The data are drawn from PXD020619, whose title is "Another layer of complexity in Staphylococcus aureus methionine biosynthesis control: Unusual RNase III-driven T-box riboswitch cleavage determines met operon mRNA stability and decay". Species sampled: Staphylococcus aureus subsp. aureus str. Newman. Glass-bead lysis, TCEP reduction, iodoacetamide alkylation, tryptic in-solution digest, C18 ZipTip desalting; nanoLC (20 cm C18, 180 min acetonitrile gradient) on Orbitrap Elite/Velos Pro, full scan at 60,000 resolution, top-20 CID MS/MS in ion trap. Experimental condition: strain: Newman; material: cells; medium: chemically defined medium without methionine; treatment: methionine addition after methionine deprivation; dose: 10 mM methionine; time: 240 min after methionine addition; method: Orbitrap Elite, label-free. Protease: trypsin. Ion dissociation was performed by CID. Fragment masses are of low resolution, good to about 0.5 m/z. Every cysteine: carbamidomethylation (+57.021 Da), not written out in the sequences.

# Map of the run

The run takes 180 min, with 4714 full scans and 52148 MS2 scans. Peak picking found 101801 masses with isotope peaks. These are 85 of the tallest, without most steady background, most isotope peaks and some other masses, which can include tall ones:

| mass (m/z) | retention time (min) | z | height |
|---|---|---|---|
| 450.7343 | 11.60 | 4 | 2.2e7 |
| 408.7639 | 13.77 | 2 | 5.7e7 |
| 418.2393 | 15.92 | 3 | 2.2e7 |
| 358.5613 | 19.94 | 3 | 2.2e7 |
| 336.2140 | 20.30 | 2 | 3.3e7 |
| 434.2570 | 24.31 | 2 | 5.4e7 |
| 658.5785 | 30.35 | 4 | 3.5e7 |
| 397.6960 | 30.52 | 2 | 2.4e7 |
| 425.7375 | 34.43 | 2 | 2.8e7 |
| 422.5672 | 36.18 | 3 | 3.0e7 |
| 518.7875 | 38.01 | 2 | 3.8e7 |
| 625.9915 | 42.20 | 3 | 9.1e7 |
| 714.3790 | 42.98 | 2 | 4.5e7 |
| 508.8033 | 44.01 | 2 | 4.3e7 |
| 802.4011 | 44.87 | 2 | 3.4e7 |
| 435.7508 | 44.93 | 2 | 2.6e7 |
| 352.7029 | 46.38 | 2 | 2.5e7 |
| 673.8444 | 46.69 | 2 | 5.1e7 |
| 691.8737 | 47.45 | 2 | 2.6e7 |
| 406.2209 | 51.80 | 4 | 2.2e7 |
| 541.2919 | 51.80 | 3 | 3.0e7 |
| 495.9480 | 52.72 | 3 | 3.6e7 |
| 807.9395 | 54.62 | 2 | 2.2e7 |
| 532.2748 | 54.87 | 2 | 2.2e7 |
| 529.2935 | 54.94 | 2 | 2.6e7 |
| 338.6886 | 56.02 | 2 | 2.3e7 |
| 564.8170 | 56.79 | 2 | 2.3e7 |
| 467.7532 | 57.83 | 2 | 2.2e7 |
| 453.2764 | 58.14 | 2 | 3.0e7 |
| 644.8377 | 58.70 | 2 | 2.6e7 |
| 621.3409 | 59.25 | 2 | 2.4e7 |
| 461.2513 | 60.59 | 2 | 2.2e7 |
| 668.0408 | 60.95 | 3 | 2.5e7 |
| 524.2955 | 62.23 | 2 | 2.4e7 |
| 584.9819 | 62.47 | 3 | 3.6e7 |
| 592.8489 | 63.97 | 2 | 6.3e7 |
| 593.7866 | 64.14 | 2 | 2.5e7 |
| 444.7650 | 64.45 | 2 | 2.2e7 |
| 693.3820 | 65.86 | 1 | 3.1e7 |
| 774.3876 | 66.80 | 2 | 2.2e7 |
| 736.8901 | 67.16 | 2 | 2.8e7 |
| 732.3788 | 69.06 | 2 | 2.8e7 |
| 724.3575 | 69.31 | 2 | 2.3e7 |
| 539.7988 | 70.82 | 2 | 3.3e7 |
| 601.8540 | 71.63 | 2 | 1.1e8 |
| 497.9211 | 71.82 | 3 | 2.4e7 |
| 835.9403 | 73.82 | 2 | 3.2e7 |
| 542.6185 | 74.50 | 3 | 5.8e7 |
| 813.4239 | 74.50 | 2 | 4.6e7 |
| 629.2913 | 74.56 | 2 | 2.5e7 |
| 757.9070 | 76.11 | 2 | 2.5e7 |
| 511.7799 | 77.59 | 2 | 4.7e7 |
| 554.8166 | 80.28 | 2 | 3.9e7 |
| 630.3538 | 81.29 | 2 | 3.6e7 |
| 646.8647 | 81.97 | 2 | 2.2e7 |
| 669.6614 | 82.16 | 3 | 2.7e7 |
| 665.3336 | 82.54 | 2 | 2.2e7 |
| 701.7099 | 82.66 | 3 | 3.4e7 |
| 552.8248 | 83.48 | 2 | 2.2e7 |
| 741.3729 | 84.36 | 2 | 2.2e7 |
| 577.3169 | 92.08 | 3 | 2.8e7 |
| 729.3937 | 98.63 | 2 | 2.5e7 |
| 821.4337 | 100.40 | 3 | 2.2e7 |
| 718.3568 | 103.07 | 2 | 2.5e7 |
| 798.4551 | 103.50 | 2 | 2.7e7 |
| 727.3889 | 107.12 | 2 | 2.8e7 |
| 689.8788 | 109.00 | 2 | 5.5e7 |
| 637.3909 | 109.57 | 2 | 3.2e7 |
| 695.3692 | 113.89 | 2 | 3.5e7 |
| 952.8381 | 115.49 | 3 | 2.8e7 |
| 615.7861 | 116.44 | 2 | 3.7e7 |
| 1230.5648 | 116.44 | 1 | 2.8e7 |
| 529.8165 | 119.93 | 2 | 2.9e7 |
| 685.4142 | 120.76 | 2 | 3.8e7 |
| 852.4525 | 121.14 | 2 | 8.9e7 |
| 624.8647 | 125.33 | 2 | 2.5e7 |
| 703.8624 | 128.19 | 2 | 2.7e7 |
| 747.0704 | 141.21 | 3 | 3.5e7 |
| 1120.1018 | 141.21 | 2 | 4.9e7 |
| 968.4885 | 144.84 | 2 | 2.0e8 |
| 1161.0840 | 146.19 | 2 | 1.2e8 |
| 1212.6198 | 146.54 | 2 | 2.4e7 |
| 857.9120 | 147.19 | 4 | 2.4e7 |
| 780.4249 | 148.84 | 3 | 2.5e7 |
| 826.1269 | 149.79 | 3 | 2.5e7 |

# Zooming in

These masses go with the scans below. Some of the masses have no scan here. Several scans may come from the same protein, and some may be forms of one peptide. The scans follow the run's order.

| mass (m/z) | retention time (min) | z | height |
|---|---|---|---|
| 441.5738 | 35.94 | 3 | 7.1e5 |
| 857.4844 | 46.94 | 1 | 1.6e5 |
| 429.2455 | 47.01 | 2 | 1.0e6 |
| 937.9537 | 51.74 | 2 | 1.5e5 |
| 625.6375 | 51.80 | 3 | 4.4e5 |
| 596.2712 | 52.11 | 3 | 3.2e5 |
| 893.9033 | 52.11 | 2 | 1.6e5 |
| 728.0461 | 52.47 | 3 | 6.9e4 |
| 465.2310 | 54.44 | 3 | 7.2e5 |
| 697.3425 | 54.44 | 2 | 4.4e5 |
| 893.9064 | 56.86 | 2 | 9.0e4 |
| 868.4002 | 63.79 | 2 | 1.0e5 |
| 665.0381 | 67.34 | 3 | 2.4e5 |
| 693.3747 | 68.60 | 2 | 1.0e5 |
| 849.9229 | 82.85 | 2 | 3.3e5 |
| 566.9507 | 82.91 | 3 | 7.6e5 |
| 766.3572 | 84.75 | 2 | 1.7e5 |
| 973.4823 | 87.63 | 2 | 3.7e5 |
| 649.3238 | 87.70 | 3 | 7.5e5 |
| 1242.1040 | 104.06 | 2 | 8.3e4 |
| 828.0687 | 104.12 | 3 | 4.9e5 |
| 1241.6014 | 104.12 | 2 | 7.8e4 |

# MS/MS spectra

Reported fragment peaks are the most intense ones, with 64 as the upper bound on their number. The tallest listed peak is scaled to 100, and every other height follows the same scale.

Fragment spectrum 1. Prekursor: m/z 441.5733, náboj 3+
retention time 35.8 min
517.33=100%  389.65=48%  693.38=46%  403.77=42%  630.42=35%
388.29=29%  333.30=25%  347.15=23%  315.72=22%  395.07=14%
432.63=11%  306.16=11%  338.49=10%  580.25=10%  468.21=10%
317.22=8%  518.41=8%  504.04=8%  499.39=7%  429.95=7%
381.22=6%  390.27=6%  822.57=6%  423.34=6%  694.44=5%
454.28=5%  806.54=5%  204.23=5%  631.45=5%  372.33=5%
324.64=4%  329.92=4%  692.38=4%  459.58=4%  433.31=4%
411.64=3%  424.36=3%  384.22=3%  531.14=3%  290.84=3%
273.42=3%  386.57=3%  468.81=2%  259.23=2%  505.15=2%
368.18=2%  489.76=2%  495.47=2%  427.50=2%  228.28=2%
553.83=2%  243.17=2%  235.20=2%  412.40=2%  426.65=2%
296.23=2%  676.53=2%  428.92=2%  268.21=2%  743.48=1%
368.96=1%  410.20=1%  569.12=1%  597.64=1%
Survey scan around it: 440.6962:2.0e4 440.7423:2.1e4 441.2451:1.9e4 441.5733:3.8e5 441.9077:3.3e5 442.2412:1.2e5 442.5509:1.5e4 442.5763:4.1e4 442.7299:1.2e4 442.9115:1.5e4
Ranked matches:
* QKIM[Oxidation]SSDKTIR, likely
Ion assignments: 403.77: y7++ or b7++, 468.21: b8++ or y8-H2O++, 517.33: y4+ or b4+

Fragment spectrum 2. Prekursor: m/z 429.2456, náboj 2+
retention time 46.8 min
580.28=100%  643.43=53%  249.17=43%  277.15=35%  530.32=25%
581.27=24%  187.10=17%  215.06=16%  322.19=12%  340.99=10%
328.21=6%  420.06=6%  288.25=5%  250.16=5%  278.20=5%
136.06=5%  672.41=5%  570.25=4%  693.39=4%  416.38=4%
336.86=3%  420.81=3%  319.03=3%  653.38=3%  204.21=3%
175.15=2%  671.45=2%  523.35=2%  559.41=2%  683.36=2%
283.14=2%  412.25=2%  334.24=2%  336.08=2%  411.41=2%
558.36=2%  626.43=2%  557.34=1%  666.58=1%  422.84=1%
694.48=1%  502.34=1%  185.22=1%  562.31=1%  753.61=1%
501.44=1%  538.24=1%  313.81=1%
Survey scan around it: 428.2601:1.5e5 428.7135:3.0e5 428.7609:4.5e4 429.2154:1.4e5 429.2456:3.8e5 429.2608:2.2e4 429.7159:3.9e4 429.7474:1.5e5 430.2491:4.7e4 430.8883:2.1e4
Ranked matches:
* DVINQLR, near certain
Ion assignments: 175.15: y1+, 187.10: a2+, 215.06: b2+, 288.25: y2+, 322.19: y5++, 328.21: b3+, 416.38: y3+, 530.32: y4+, 570.25: b5+, 643.43: y5+, 683.36: b6+

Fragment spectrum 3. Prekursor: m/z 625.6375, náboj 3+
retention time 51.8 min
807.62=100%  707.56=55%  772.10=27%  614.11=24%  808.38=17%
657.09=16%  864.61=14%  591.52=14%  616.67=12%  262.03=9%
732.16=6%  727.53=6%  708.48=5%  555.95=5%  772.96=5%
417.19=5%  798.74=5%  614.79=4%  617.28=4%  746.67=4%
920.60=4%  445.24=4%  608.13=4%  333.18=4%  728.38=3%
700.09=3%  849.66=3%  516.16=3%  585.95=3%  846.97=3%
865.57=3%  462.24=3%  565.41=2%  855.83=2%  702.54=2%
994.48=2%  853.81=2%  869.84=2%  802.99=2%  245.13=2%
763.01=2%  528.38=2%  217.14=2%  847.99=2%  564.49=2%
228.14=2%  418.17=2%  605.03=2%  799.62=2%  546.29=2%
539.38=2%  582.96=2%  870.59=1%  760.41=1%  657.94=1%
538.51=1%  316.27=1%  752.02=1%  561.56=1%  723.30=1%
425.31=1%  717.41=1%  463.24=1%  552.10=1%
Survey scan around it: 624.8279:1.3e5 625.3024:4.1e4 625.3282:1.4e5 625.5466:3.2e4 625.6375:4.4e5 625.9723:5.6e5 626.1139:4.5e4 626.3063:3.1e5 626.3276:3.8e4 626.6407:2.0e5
Ranked matches:
* FNAETMAYQTDKGTGIK, near certain
Ion assignments: 262.03: b2+, 333.18: b3+, 445.24: b4-NH3+, 462.24: b4+, 555.95: y10++, 591.52: y11++, 657.09: y12++, 707.56: y13++, 772.10: y14++, 807.62: y15++, 864.61: y16++

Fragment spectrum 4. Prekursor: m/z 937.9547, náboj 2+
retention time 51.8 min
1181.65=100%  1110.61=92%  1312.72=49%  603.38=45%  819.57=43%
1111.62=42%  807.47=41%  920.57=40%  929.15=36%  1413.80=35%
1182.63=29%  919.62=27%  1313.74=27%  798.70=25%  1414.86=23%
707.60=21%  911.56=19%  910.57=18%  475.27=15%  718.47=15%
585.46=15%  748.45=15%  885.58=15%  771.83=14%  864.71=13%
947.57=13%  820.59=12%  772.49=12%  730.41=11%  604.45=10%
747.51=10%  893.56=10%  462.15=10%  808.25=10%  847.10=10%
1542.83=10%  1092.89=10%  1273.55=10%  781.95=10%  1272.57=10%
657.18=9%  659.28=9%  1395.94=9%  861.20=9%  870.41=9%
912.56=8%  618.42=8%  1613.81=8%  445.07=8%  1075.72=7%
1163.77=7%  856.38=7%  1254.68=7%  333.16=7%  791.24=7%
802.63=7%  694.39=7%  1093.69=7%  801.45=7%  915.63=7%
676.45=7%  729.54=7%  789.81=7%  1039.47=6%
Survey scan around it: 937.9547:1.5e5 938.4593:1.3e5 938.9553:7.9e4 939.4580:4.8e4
The same neutral mass as scan 3, at another charge and at about the same time. The peaks in common include that scan's b3+, b4+, y12++, y13++, y15++ and y16++.
Ranked matches:
* FNAETMAYQTDKGTGIK, near certain
Ion assignments: 333.16: b3+, 445.07: b4-NH3+, 462.15: b4+, 475.27: y5+, 585.46: y6-H2O+, 603.38: y6+, 604.45: y6+ isotope, 657.18: y12++, 676.45: b6-H2O+, 694.39: b6+, 707.60: y13++, 718.47: y7+, 729.54: b13++, 748.45: b7-NH3+, 801.45: y8-H2O+, 807.47: y15++, 819.57: y8+, 820.59: y8+ isotope, 864.71: y16++, 929.15: parent-H2O++, 947.57: y9+, 1039.47: b9-NH3+, 1110.61: y10+, 1111.62: y10+ isotope, 1163.77: y11-H2O+, 1181.65: y11+, 1182.63: y11+ isotope, 1254.68: b11-H2O+, 1272.57: b11+, 1273.55: b11+ isotope, 1312.72: y12+, 1313.74: y12+ isotope, 1413.80: y13+, 1414.86: y13+ isotope, 1542.83: y14+, 1613.81: y15+

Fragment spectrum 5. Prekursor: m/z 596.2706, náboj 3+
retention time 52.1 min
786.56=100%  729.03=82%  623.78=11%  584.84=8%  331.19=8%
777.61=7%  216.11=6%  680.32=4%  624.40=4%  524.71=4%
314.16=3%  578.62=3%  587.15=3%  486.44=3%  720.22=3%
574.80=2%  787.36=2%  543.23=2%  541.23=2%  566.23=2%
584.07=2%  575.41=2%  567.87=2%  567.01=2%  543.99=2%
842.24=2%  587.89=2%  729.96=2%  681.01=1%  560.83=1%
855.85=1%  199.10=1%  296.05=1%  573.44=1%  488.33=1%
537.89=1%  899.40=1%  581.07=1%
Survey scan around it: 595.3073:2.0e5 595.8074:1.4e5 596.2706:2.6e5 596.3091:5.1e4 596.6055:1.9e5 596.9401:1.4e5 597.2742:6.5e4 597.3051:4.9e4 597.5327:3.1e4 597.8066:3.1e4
Ranked matches:
* SQDPIN[Deamidated]GVSHSEWSSR, very likely
Ion assignments: 216.11: b2+, 314.16: b3-NH3+, 486.44: y13+++, 524.71: y14+++, 541.23: b5+, 623.78: y11++, 680.32: y12++, 729.03: y13++, 786.56: y14++

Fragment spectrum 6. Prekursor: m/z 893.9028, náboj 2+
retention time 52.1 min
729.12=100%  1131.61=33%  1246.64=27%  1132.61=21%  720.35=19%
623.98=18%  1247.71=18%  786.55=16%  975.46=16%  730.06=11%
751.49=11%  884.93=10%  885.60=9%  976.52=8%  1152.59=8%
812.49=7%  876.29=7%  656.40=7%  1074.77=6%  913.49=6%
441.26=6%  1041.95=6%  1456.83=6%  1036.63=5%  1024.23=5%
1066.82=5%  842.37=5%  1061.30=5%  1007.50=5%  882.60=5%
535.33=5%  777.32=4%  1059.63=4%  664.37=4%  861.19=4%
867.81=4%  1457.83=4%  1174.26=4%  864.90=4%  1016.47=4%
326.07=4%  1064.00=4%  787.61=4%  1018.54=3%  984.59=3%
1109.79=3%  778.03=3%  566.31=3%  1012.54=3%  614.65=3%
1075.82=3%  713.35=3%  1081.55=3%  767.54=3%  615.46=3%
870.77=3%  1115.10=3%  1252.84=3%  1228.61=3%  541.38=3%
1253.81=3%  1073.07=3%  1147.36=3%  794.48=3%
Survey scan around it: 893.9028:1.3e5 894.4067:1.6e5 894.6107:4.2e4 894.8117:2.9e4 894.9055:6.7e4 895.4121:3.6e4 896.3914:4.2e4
Same neutral mass as scan 5, at another charge and at about the same time. Shared peaks include that scan's b5+, y11++, y13++ and y14++.
Ranked matches:
* SQDPIN[Deamidated]GVSHSEWSSR, near certain
Ion assignments: 535.33: y4+, 541.38: b5+, 623.98: y11++, 656.40: b6+, 664.37: y5+, 713.35: b7+, 729.12: y13++, 751.49: y6+, 786.55: y14++, 794.48: b8-H2O+, 812.49: b8+, 884.93: parent-H2O++, 975.46: y8+, 976.52: y8+ isotope, 1018.54: b10-H2O+, 1036.63: b10+, 1131.61: y10+, 1132.61: y10+ isotope, 1228.61: y11-H2O+, 1246.64: y11+, 1247.71: y11+ isotope, 1456.83: y13+, 1457.83: y13+ isotope

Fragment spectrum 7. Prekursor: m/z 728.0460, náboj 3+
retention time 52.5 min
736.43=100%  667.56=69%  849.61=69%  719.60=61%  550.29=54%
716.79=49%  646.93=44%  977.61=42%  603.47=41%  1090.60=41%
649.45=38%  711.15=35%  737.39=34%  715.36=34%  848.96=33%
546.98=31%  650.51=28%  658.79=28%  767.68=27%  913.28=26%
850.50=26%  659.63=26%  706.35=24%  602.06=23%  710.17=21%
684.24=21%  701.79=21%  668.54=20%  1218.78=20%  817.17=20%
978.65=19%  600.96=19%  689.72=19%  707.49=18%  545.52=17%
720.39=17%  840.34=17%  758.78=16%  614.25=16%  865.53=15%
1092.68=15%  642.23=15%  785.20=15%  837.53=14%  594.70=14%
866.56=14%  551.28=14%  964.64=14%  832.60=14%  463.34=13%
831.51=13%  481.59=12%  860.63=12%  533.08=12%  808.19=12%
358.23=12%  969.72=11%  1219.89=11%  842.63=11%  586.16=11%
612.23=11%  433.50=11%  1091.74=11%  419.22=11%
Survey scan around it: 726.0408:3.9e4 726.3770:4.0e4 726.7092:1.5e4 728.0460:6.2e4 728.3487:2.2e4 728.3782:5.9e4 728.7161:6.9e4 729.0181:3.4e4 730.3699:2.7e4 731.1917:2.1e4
Ranked matches:
* DELKQNHVQLQISVSNSSR, near certain
Ion assignments: 358.23: b3+, 433.50: b7++, 463.34: y4+, 546.98: b9++, 550.29: y5+, 551.28: y5+ isotope, 603.47: b10++, 614.25: b5+, 646.93: y17+++, 649.45: y6+, 667.56: b11++, 736.43: y7+, 737.39: y7+ isotope, 767.68: b13++, 785.20: y14++, 808.19: b14-H2O++, 817.17: b14++, 831.51: y8-H2O+, 848.96: y15++, 849.61: y8+, 850.50: y8+ isotope, 860.63: b15++, 865.53: b7+, 913.28: y16++, 964.64: b8+, 969.72: y17++, 977.61: y9+, 978.65: y9+ isotope, 1090.60: y10+, 1091.74: y10+ isotope, 1092.68: b9+, 1218.78: y11+, 1219.89: y11+ isotope

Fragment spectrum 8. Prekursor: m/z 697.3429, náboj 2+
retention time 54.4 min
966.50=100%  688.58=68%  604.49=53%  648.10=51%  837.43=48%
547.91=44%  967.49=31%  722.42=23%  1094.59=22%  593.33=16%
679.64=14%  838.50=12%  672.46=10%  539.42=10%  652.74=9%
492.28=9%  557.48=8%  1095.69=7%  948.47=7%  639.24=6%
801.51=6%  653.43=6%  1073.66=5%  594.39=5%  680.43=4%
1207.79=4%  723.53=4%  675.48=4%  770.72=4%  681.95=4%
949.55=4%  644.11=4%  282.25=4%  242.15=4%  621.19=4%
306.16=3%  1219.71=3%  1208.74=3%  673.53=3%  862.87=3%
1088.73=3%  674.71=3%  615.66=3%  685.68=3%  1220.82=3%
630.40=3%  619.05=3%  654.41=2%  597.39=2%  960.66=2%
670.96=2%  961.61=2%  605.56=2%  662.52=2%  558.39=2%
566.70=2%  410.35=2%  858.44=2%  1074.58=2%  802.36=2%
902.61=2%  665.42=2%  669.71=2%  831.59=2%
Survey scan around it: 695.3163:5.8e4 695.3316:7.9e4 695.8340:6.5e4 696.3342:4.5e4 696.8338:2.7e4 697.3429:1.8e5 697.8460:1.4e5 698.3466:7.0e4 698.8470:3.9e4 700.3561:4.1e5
Ranked matches:
* VSLKEDETWMR, near certain
Ion assignments: 282.25: b3-H2O+, 306.16: y2+, 410.35: b4-H2O+, 492.28: y3+, 539.42: b5-H2O+, 547.91: y8++, 557.48: b5+, 558.39: b5+ isotope, 593.33: y4+, 594.39: y4+ isotope, 604.49: y9++, 648.10: y10++, 672.46: b6+, 673.53: b6+ isotope, 688.58: parent-H2O++, 722.42: y5+, 723.53: y5+ isotope, 801.51: b7+, 802.36: b7+ isotope, 837.43: y6+, 838.50: y6+ isotope, 902.61: b8+, 948.47: y7-H2O+, 966.50: y7+, 967.49: y7+ isotope, 1088.73: b9+, 1094.59: y8+, 1095.69: y8+ isotope, 1207.79: y9+, 1208.74: y9+ isotope, 1219.71: b10+, 1220.82: b10+ isotope

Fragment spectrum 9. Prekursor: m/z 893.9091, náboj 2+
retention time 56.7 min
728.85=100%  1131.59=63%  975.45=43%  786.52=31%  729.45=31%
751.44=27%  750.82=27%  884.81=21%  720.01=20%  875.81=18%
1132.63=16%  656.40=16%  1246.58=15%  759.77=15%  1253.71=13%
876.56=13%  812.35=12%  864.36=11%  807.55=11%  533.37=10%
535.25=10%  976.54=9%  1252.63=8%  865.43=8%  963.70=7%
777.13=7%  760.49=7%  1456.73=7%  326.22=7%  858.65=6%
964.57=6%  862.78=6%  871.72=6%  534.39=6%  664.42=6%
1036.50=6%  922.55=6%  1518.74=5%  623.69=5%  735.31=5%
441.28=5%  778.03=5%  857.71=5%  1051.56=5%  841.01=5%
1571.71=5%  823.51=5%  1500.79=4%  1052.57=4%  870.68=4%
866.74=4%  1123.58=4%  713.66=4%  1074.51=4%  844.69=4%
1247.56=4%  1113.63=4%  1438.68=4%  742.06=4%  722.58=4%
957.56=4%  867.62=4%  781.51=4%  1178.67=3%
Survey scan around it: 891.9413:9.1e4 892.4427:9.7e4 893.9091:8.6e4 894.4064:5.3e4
The same precursor as scan 6, but 5 min later. The peaks in common include that scan's y5+, y6+, y8+, y10+, y11+, y13+, y13++ and y14++.
Ranked matches:
* SQDPIN[Deamidated]GVSHSEWSSR, very likely
Ion assignments: 535.25: y4+, 656.40: b6+, 664.42: y5+, 720.01: b13++ or y13-H2O++, 728.85: y13++, 751.44: y6+, 786.52: y14++, 812.35: b8+, 884.81: parent-H2O++, 957.56: y8-H2O+, 975.45: y8+, 976.54: y8+ isotope, 1036.50: b10+, 1074.51: y9+, 1113.63: y10-H2O+, 1123.58: b11+, 1131.59: y10+, 1132.63: y10+ isotope, 1246.58: y11+, 1247.56: y11+ isotope, 1252.63: b12+, 1456.73: y13+, 1571.71: y14+

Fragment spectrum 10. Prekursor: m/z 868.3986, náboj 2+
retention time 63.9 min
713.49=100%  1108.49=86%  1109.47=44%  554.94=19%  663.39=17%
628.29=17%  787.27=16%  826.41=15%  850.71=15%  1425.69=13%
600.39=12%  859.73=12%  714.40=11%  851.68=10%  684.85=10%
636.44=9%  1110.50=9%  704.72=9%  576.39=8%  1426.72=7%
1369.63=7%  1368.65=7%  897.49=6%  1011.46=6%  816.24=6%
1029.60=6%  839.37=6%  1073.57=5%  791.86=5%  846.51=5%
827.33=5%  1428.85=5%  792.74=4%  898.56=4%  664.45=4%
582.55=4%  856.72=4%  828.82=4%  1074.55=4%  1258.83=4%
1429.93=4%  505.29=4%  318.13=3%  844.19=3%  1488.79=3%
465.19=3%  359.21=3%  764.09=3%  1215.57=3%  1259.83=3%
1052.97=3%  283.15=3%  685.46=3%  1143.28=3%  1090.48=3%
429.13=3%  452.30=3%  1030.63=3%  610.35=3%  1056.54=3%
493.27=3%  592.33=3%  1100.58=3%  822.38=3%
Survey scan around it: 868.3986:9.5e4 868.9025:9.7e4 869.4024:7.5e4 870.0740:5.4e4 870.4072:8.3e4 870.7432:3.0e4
Ranked matches:
* YFGPYPNAYSAQETK, near certain
Ion assignments: 283.15: a2+, 359.21: y3-H2O+, 465.19: b4+, 505.29: y4+, 554.94: y10++, 576.39: y5+, 600.39: a5+, 610.35: b5-H2O+, 628.29: b5+, 636.44: y11++, 663.39: y6+, 664.45: y6+ isotope, 684.85: y12++, 713.49: y13++, 787.27: y14++, 822.38: b7-NH3+, 826.41: y7+, 827.33: y7+ isotope, 839.37: b7+, 859.73: parent-H2O++, 897.49: y8+, 898.56: y8+ isotope, 1011.46: y9+, 1056.54: b9-NH3+, 1073.57: b9+, 1074.55: b9+ isotope, 1090.48: y10-H2O+, 1108.49: y10+, 1109.47: y10+ isotope, 1368.65: y12+, 1369.63: y12+ isotope, 1425.69: y13+, 1426.72: y13+ isotope, 1488.79: b13+

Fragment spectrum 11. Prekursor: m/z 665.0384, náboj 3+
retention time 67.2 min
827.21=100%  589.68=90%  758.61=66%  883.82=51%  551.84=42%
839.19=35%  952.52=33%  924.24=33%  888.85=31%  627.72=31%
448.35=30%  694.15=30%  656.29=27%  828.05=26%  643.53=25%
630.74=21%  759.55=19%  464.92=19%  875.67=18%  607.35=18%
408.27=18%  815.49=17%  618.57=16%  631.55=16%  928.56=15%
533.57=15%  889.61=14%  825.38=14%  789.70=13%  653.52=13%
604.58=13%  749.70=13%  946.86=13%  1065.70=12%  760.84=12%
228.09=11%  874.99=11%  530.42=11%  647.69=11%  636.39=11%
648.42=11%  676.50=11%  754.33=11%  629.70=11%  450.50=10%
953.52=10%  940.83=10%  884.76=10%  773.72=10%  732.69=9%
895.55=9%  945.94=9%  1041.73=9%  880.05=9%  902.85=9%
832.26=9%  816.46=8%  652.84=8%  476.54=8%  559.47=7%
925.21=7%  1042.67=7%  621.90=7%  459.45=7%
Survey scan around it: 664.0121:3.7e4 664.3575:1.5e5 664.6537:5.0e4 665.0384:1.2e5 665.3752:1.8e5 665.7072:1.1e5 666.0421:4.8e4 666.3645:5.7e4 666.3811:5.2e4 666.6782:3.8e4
Ranked matches:
* LNIHEAHILGHDLGGVVAK, near certain
Ion assignments: 228.09: b2+, 408.27: b7++, 448.35: y9++, 464.92: b8++, 530.42: y6+, 533.57: y11++, 551.84: y16+++, 589.68: y17+++ or y12++, 607.35: b5+, 618.57: b11++, 627.72: y18+++, 643.53: y7+, 694.15: y14++, 732.69: b13++, 758.61: y15++ or y8+, 789.70: b15++, 815.49: b7+, 816.46: b7+ isotope, 827.21: y16++, 839.19: b16++, 883.82: y17++, 888.85: b17++, 895.55: y9+, 924.24: b18++, 928.56: b8+, 940.83: y18++, 952.52: y10+, 953.52: y10+ isotope, 1041.73: b9+, 1042.67: b9+ isotope, 1065.70: y11+

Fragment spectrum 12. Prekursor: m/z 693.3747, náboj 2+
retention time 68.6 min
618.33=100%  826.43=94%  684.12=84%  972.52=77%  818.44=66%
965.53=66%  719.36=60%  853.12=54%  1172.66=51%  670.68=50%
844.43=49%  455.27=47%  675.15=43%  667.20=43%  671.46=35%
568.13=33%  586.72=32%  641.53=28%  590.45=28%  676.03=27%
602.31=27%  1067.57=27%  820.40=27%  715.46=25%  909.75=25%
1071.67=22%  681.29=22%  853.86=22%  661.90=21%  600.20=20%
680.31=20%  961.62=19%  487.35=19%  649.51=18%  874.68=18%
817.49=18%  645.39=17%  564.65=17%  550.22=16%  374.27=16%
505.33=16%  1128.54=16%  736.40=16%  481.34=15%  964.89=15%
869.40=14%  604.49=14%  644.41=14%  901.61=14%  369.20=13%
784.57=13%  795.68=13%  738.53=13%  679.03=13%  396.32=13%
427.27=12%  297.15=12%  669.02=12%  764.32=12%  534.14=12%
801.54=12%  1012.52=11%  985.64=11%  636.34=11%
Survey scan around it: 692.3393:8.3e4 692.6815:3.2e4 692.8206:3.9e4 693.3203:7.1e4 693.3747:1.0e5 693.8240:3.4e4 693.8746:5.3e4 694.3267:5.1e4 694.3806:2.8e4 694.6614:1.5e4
Ranked matches:
* NVTVQELDLQAR, near certain
Ion assignments: 297.15: b3-H2O+, 374.27: y3+, 396.32: b4-H2O+, 487.35: y4+, 586.72: y10++, 602.31: y5+, 636.34: y11++, 684.12: parent-H2O++, 715.46: y6+, 784.57: b7+, 844.43: y7+, 972.52: y8+, 1012.52: b9+, 1071.67: y9+, 1172.66: y10+

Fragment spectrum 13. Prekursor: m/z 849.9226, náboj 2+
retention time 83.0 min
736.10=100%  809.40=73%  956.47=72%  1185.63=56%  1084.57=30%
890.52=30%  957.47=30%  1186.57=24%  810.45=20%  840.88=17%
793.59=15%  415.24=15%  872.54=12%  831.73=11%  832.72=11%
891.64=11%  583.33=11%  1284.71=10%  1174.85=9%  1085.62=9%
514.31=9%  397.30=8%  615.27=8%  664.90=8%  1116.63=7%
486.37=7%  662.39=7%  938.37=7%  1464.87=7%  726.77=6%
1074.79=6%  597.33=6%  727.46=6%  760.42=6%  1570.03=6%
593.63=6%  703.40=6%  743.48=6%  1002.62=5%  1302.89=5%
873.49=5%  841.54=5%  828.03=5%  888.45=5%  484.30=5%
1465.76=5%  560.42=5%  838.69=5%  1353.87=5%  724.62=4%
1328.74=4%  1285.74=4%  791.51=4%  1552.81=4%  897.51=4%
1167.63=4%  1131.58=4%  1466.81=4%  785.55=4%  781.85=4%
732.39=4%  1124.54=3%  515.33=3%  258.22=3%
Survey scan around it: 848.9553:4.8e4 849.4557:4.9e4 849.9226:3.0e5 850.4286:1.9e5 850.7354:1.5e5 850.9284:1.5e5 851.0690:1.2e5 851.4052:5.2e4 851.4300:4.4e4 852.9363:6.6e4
Ranked matches:
* IDWVTKFPEGEYSK, near certain
Ion assignments: 397.30: y3+, 415.24: b3+, 486.37: a4+, 514.31: b4+, 515.33: b4+ isotope, 583.33: y5+, 597.33: b5-H2O+, 615.27: b5+, 736.10: y12++, 743.48: b6+, 791.51: y7-H2O+, 793.59: y13++, 809.40: y7+, 810.45: y7+ isotope, 840.88: parent-H2O++, 872.54: b7-H2O+, 890.52: b7+, 891.64: b7+ isotope, 938.37: y8-H2O+, 956.47: y8+, 957.47: y8+ isotope, 1084.57: y9+, 1085.62: y9+ isotope, 1116.63: b9+, 1167.63: y10-H2O+, 1185.63: y10+, 1186.57: y10+ isotope, 1284.71: y11+, 1465.76: b12+, 1466.81: b12+ isotope, 1552.81: b13+

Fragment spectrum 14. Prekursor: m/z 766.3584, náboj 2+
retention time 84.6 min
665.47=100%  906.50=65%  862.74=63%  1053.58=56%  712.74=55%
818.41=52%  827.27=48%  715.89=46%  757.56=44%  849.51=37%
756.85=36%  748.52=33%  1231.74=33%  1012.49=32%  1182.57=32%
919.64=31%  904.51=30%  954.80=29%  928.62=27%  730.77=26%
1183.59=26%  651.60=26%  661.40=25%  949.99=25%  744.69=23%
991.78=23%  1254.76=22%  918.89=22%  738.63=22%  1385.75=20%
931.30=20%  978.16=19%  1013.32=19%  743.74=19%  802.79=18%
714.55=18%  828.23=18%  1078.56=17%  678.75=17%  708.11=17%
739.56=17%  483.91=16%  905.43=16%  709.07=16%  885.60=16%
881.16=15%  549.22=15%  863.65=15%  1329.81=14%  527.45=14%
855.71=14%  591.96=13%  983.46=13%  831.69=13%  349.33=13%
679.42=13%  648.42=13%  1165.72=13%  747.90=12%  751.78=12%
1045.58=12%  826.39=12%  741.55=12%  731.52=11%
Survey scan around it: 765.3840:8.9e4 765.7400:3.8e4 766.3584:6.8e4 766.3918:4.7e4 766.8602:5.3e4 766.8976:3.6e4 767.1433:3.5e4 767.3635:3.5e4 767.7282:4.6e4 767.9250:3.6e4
Ranked matches:
* AMFEFGHYTVAMK, near certain
Ion assignments: 349.33: y3+, 527.45: y9++, 549.22: y5+, 591.96: y10++, 665.47: y11++, 757.56: parent-H2O++, 849.51: y7+, 906.50: y8+, 983.46: b8+, 1053.58: y9+, 1182.57: y10+, 1254.76: b11+, 1329.81: y11+, 1385.75: b12+

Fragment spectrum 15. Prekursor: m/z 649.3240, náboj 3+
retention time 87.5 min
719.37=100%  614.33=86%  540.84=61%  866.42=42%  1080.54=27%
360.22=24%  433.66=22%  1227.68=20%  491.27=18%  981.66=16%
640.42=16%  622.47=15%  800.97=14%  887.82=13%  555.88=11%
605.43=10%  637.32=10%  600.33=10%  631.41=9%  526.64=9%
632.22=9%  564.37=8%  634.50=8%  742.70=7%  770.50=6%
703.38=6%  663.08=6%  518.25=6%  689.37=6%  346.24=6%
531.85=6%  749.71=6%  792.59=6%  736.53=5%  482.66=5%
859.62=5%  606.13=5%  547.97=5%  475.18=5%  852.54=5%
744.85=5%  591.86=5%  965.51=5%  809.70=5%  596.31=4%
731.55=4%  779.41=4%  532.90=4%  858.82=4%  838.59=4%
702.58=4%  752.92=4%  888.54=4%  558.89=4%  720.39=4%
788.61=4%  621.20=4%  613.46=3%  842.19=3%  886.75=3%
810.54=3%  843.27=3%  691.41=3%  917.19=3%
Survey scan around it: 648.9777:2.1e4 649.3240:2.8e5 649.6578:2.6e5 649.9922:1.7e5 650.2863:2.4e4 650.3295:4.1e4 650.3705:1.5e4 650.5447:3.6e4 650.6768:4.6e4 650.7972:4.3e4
Ranked matches:
* RQQIYYEVFPFEGNR, near certain
Ion assignments: 346.24: y3+, 360.22: y6++, 433.66: y7++, 475.18: y4+, 491.27: b7++, 540.84: b8++, 547.97: y9++, 605.43: b9-H2O++ or y5-NH3+, 614.33: b9++, 622.47: y5+, 663.08: b10++, 689.37: b5+, 719.37: y6+, 720.39: y6+ isotope, 736.53: b11++, 800.97: b12++, 852.54: b6+, 866.42: y7+, 965.51: y8+, 981.66: b7+, 1080.54: b8+, 1227.68: b9+

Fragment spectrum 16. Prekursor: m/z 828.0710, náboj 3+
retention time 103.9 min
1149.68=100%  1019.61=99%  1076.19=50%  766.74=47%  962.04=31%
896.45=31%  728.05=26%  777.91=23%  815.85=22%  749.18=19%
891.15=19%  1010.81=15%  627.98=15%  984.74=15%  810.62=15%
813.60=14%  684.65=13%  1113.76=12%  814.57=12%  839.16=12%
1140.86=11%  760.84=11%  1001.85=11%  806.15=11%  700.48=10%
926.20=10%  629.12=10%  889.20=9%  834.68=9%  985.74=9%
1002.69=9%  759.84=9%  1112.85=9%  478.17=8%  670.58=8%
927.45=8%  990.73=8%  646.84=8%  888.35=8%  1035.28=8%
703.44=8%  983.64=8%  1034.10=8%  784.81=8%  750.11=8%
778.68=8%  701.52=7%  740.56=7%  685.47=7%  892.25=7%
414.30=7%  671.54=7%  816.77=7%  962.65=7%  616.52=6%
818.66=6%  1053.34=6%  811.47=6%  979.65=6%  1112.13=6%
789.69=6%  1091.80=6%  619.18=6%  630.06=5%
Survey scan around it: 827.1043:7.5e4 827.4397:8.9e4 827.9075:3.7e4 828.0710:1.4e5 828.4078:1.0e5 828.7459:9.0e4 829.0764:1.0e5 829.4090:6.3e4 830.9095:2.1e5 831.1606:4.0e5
Ranked matches:
* AIFLDMDGTILHENNQASTYTK, near certain
Ion assignments: 646.84: y11++, 670.58: y6+, 703.44: y12++, 759.84: y13++, 766.74: y20+++, 810.62: y14++, 839.16: y15++, 896.45: y16++, 962.04: y17++, 1019.61: y18++, 1076.19: y19++, 1149.68: y20++

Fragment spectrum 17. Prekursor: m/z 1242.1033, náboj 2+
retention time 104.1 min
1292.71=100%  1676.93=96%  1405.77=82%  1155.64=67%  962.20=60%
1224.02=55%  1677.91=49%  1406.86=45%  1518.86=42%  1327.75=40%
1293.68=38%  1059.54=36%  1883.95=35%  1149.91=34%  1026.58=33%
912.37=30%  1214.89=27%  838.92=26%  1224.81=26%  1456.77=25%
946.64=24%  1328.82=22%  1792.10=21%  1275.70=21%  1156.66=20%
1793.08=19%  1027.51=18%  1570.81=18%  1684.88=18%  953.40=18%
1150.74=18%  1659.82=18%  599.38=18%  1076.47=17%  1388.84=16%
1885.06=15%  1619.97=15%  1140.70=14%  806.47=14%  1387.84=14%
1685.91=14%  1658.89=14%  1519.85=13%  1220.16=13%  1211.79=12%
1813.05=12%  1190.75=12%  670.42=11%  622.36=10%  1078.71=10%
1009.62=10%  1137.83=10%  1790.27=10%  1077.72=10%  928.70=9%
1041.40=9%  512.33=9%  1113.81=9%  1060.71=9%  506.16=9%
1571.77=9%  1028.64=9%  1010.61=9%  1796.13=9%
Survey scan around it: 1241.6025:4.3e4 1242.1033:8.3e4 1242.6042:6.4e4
Ranked matches:
* AIFLDMDGTILHENNQASTYTK with an M+1 precursor, near certain
Ion assignments: 512.33: y4+, 599.38: y5+, 670.42: y6+, 806.47: b7+, 838.92: y15++, 946.64: b9-H2O+, 962.20: y17++, 1009.62: y9-NH3+, 1026.58: y9+, 1027.51: y9+ isotope, 1059.54: b10-H2O+, 1060.71: b10-H2O+ isotope, 1149.91: y20++, 1155.64: y10+, 1156.66: y10+ isotope, 1190.75: b11+, 1292.71: y11+, 1293.68: y11+ isotope, 1327.75: b12+, 1328.82: b12+ isotope, 1405.77: y12+, 1406.86: y12+ isotope, 1456.77: b13+, 1518.86: y13+, 1519.85: y13+ isotope, 1570.81: b14+, 1571.77: b14+ isotope, 1619.97: y14+, 1658.89: y15-H2O+, 1676.93: y15+, 1677.91: y15+ isotope, 1684.88: b15+, 1685.91: b15+ isotope, 1813.05: b16+, 1883.95: b17+, 1885.06: b17+ isotope

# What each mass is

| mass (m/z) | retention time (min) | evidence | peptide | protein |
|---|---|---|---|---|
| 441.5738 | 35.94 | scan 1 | QKIM[Oxidation]SSDKTIR (uncertain) | uvrC, if the peptide is right |
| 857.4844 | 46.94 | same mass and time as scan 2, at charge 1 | DVINQLR | Haloacid dehalogenase-like hydrolase (A0A0H3K9Q4) |
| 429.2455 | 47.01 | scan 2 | DVINQLR | Haloacid dehalogenase-like hydrolase (A0A0H3K9Q4) |
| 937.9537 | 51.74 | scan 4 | FNAETMAYQTDKGTGIK | Haloacid dehalogenase-like hydrolase (A0A0H3K9Q4) |
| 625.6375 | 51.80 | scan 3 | FNAETMAYQTDKGTGIK | Haloacid dehalogenase-like hydrolase (A0A0H3K9Q4) |
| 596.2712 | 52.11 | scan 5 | SQDPIN[Deamidated]GVSHSEWSSR | Haloacid dehalogenase-like hydrolase (A0A0H3K9Q4) |
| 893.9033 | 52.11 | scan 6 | SQDPIN[Deamidated]GVSHSEWSSR | Haloacid dehalogenase-like hydrolase (A0A0H3K9Q4) |
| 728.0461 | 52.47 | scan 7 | DELKQNHVQLQISVSNSSR | Haloacid dehalogenase-like hydrolase (A0A0H3K9Q4) |
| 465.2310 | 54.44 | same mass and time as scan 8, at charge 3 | VSLKEDETWMR | Haloacid dehalogenase-like hydrolase (A0A0H3K9Q4) |
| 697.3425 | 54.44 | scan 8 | VSLKEDETWMR | Haloacid dehalogenase-like hydrolase (A0A0H3K9Q4) |
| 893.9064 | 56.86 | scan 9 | SQDPIN[Deamidated]GVSHSEWSSR | Haloacid dehalogenase-like hydrolase (A0A0H3K9Q4) |
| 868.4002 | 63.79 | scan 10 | YFGPYPNAYSAQETK | uvrC |
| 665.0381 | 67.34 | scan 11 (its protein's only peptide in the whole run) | LNIHEAHILGHDLGGVVAK | Uncharacterized protein (A0A0H3K7A9) (rests on one peptide) |
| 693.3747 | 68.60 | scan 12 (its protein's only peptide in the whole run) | NVTVQELDLQAR | sea (or a close relative) (rests on one peptide) |
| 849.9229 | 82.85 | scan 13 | IDWVTKFPEGEYSK | Haloacid dehalogenase-like hydrolase (A0A0H3K9Q4) |
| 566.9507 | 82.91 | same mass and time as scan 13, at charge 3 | IDWVTKFPEGEYSK | Haloacid dehalogenase-like hydrolase (A0A0H3K9Q4) |
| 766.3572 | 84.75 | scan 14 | AMFEFGHYTVAMK | Haloacid dehalogenase-like hydrolase (A0A0H3K9Q4) |
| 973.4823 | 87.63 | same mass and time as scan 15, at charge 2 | RQQIYYEVFPFEGNR | Haloacid dehalogenase-like hydrolase (A0A0H3K9Q4) |
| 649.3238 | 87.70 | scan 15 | RQQIYYEVFPFEGNR | Haloacid dehalogenase-like hydrolase (A0A0H3K9Q4) |
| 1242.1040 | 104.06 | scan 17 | AIFLDMDGTILHENNQASTYTK with an M+1 precursor | Haloacid dehalogenase-like hydrolase (A0A0H3K9Q4) |
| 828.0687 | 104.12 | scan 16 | AIFLDMDGTILHENNQASTYTK | Haloacid dehalogenase-like hydrolase (A0A0H3K9Q4) |
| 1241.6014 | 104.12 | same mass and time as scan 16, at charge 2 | AIFLDMDGTILHENNQASTYTK | Haloacid dehalogenase-like hydrolase (A0A0H3K9Q4) |

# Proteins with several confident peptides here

- Scans 2, 3, 4, 5, 6, 7, 8, 9, 13, 14, 15, 16 and 17: 9 peptides of Haloacid dehalogenase-like hydrolase (NWMN_2054, A0A0H3K9Q4). These scans cover residues 6-34, 98-123, 128-143, 151-164, 180-215 and 239-251 of its 285 residues.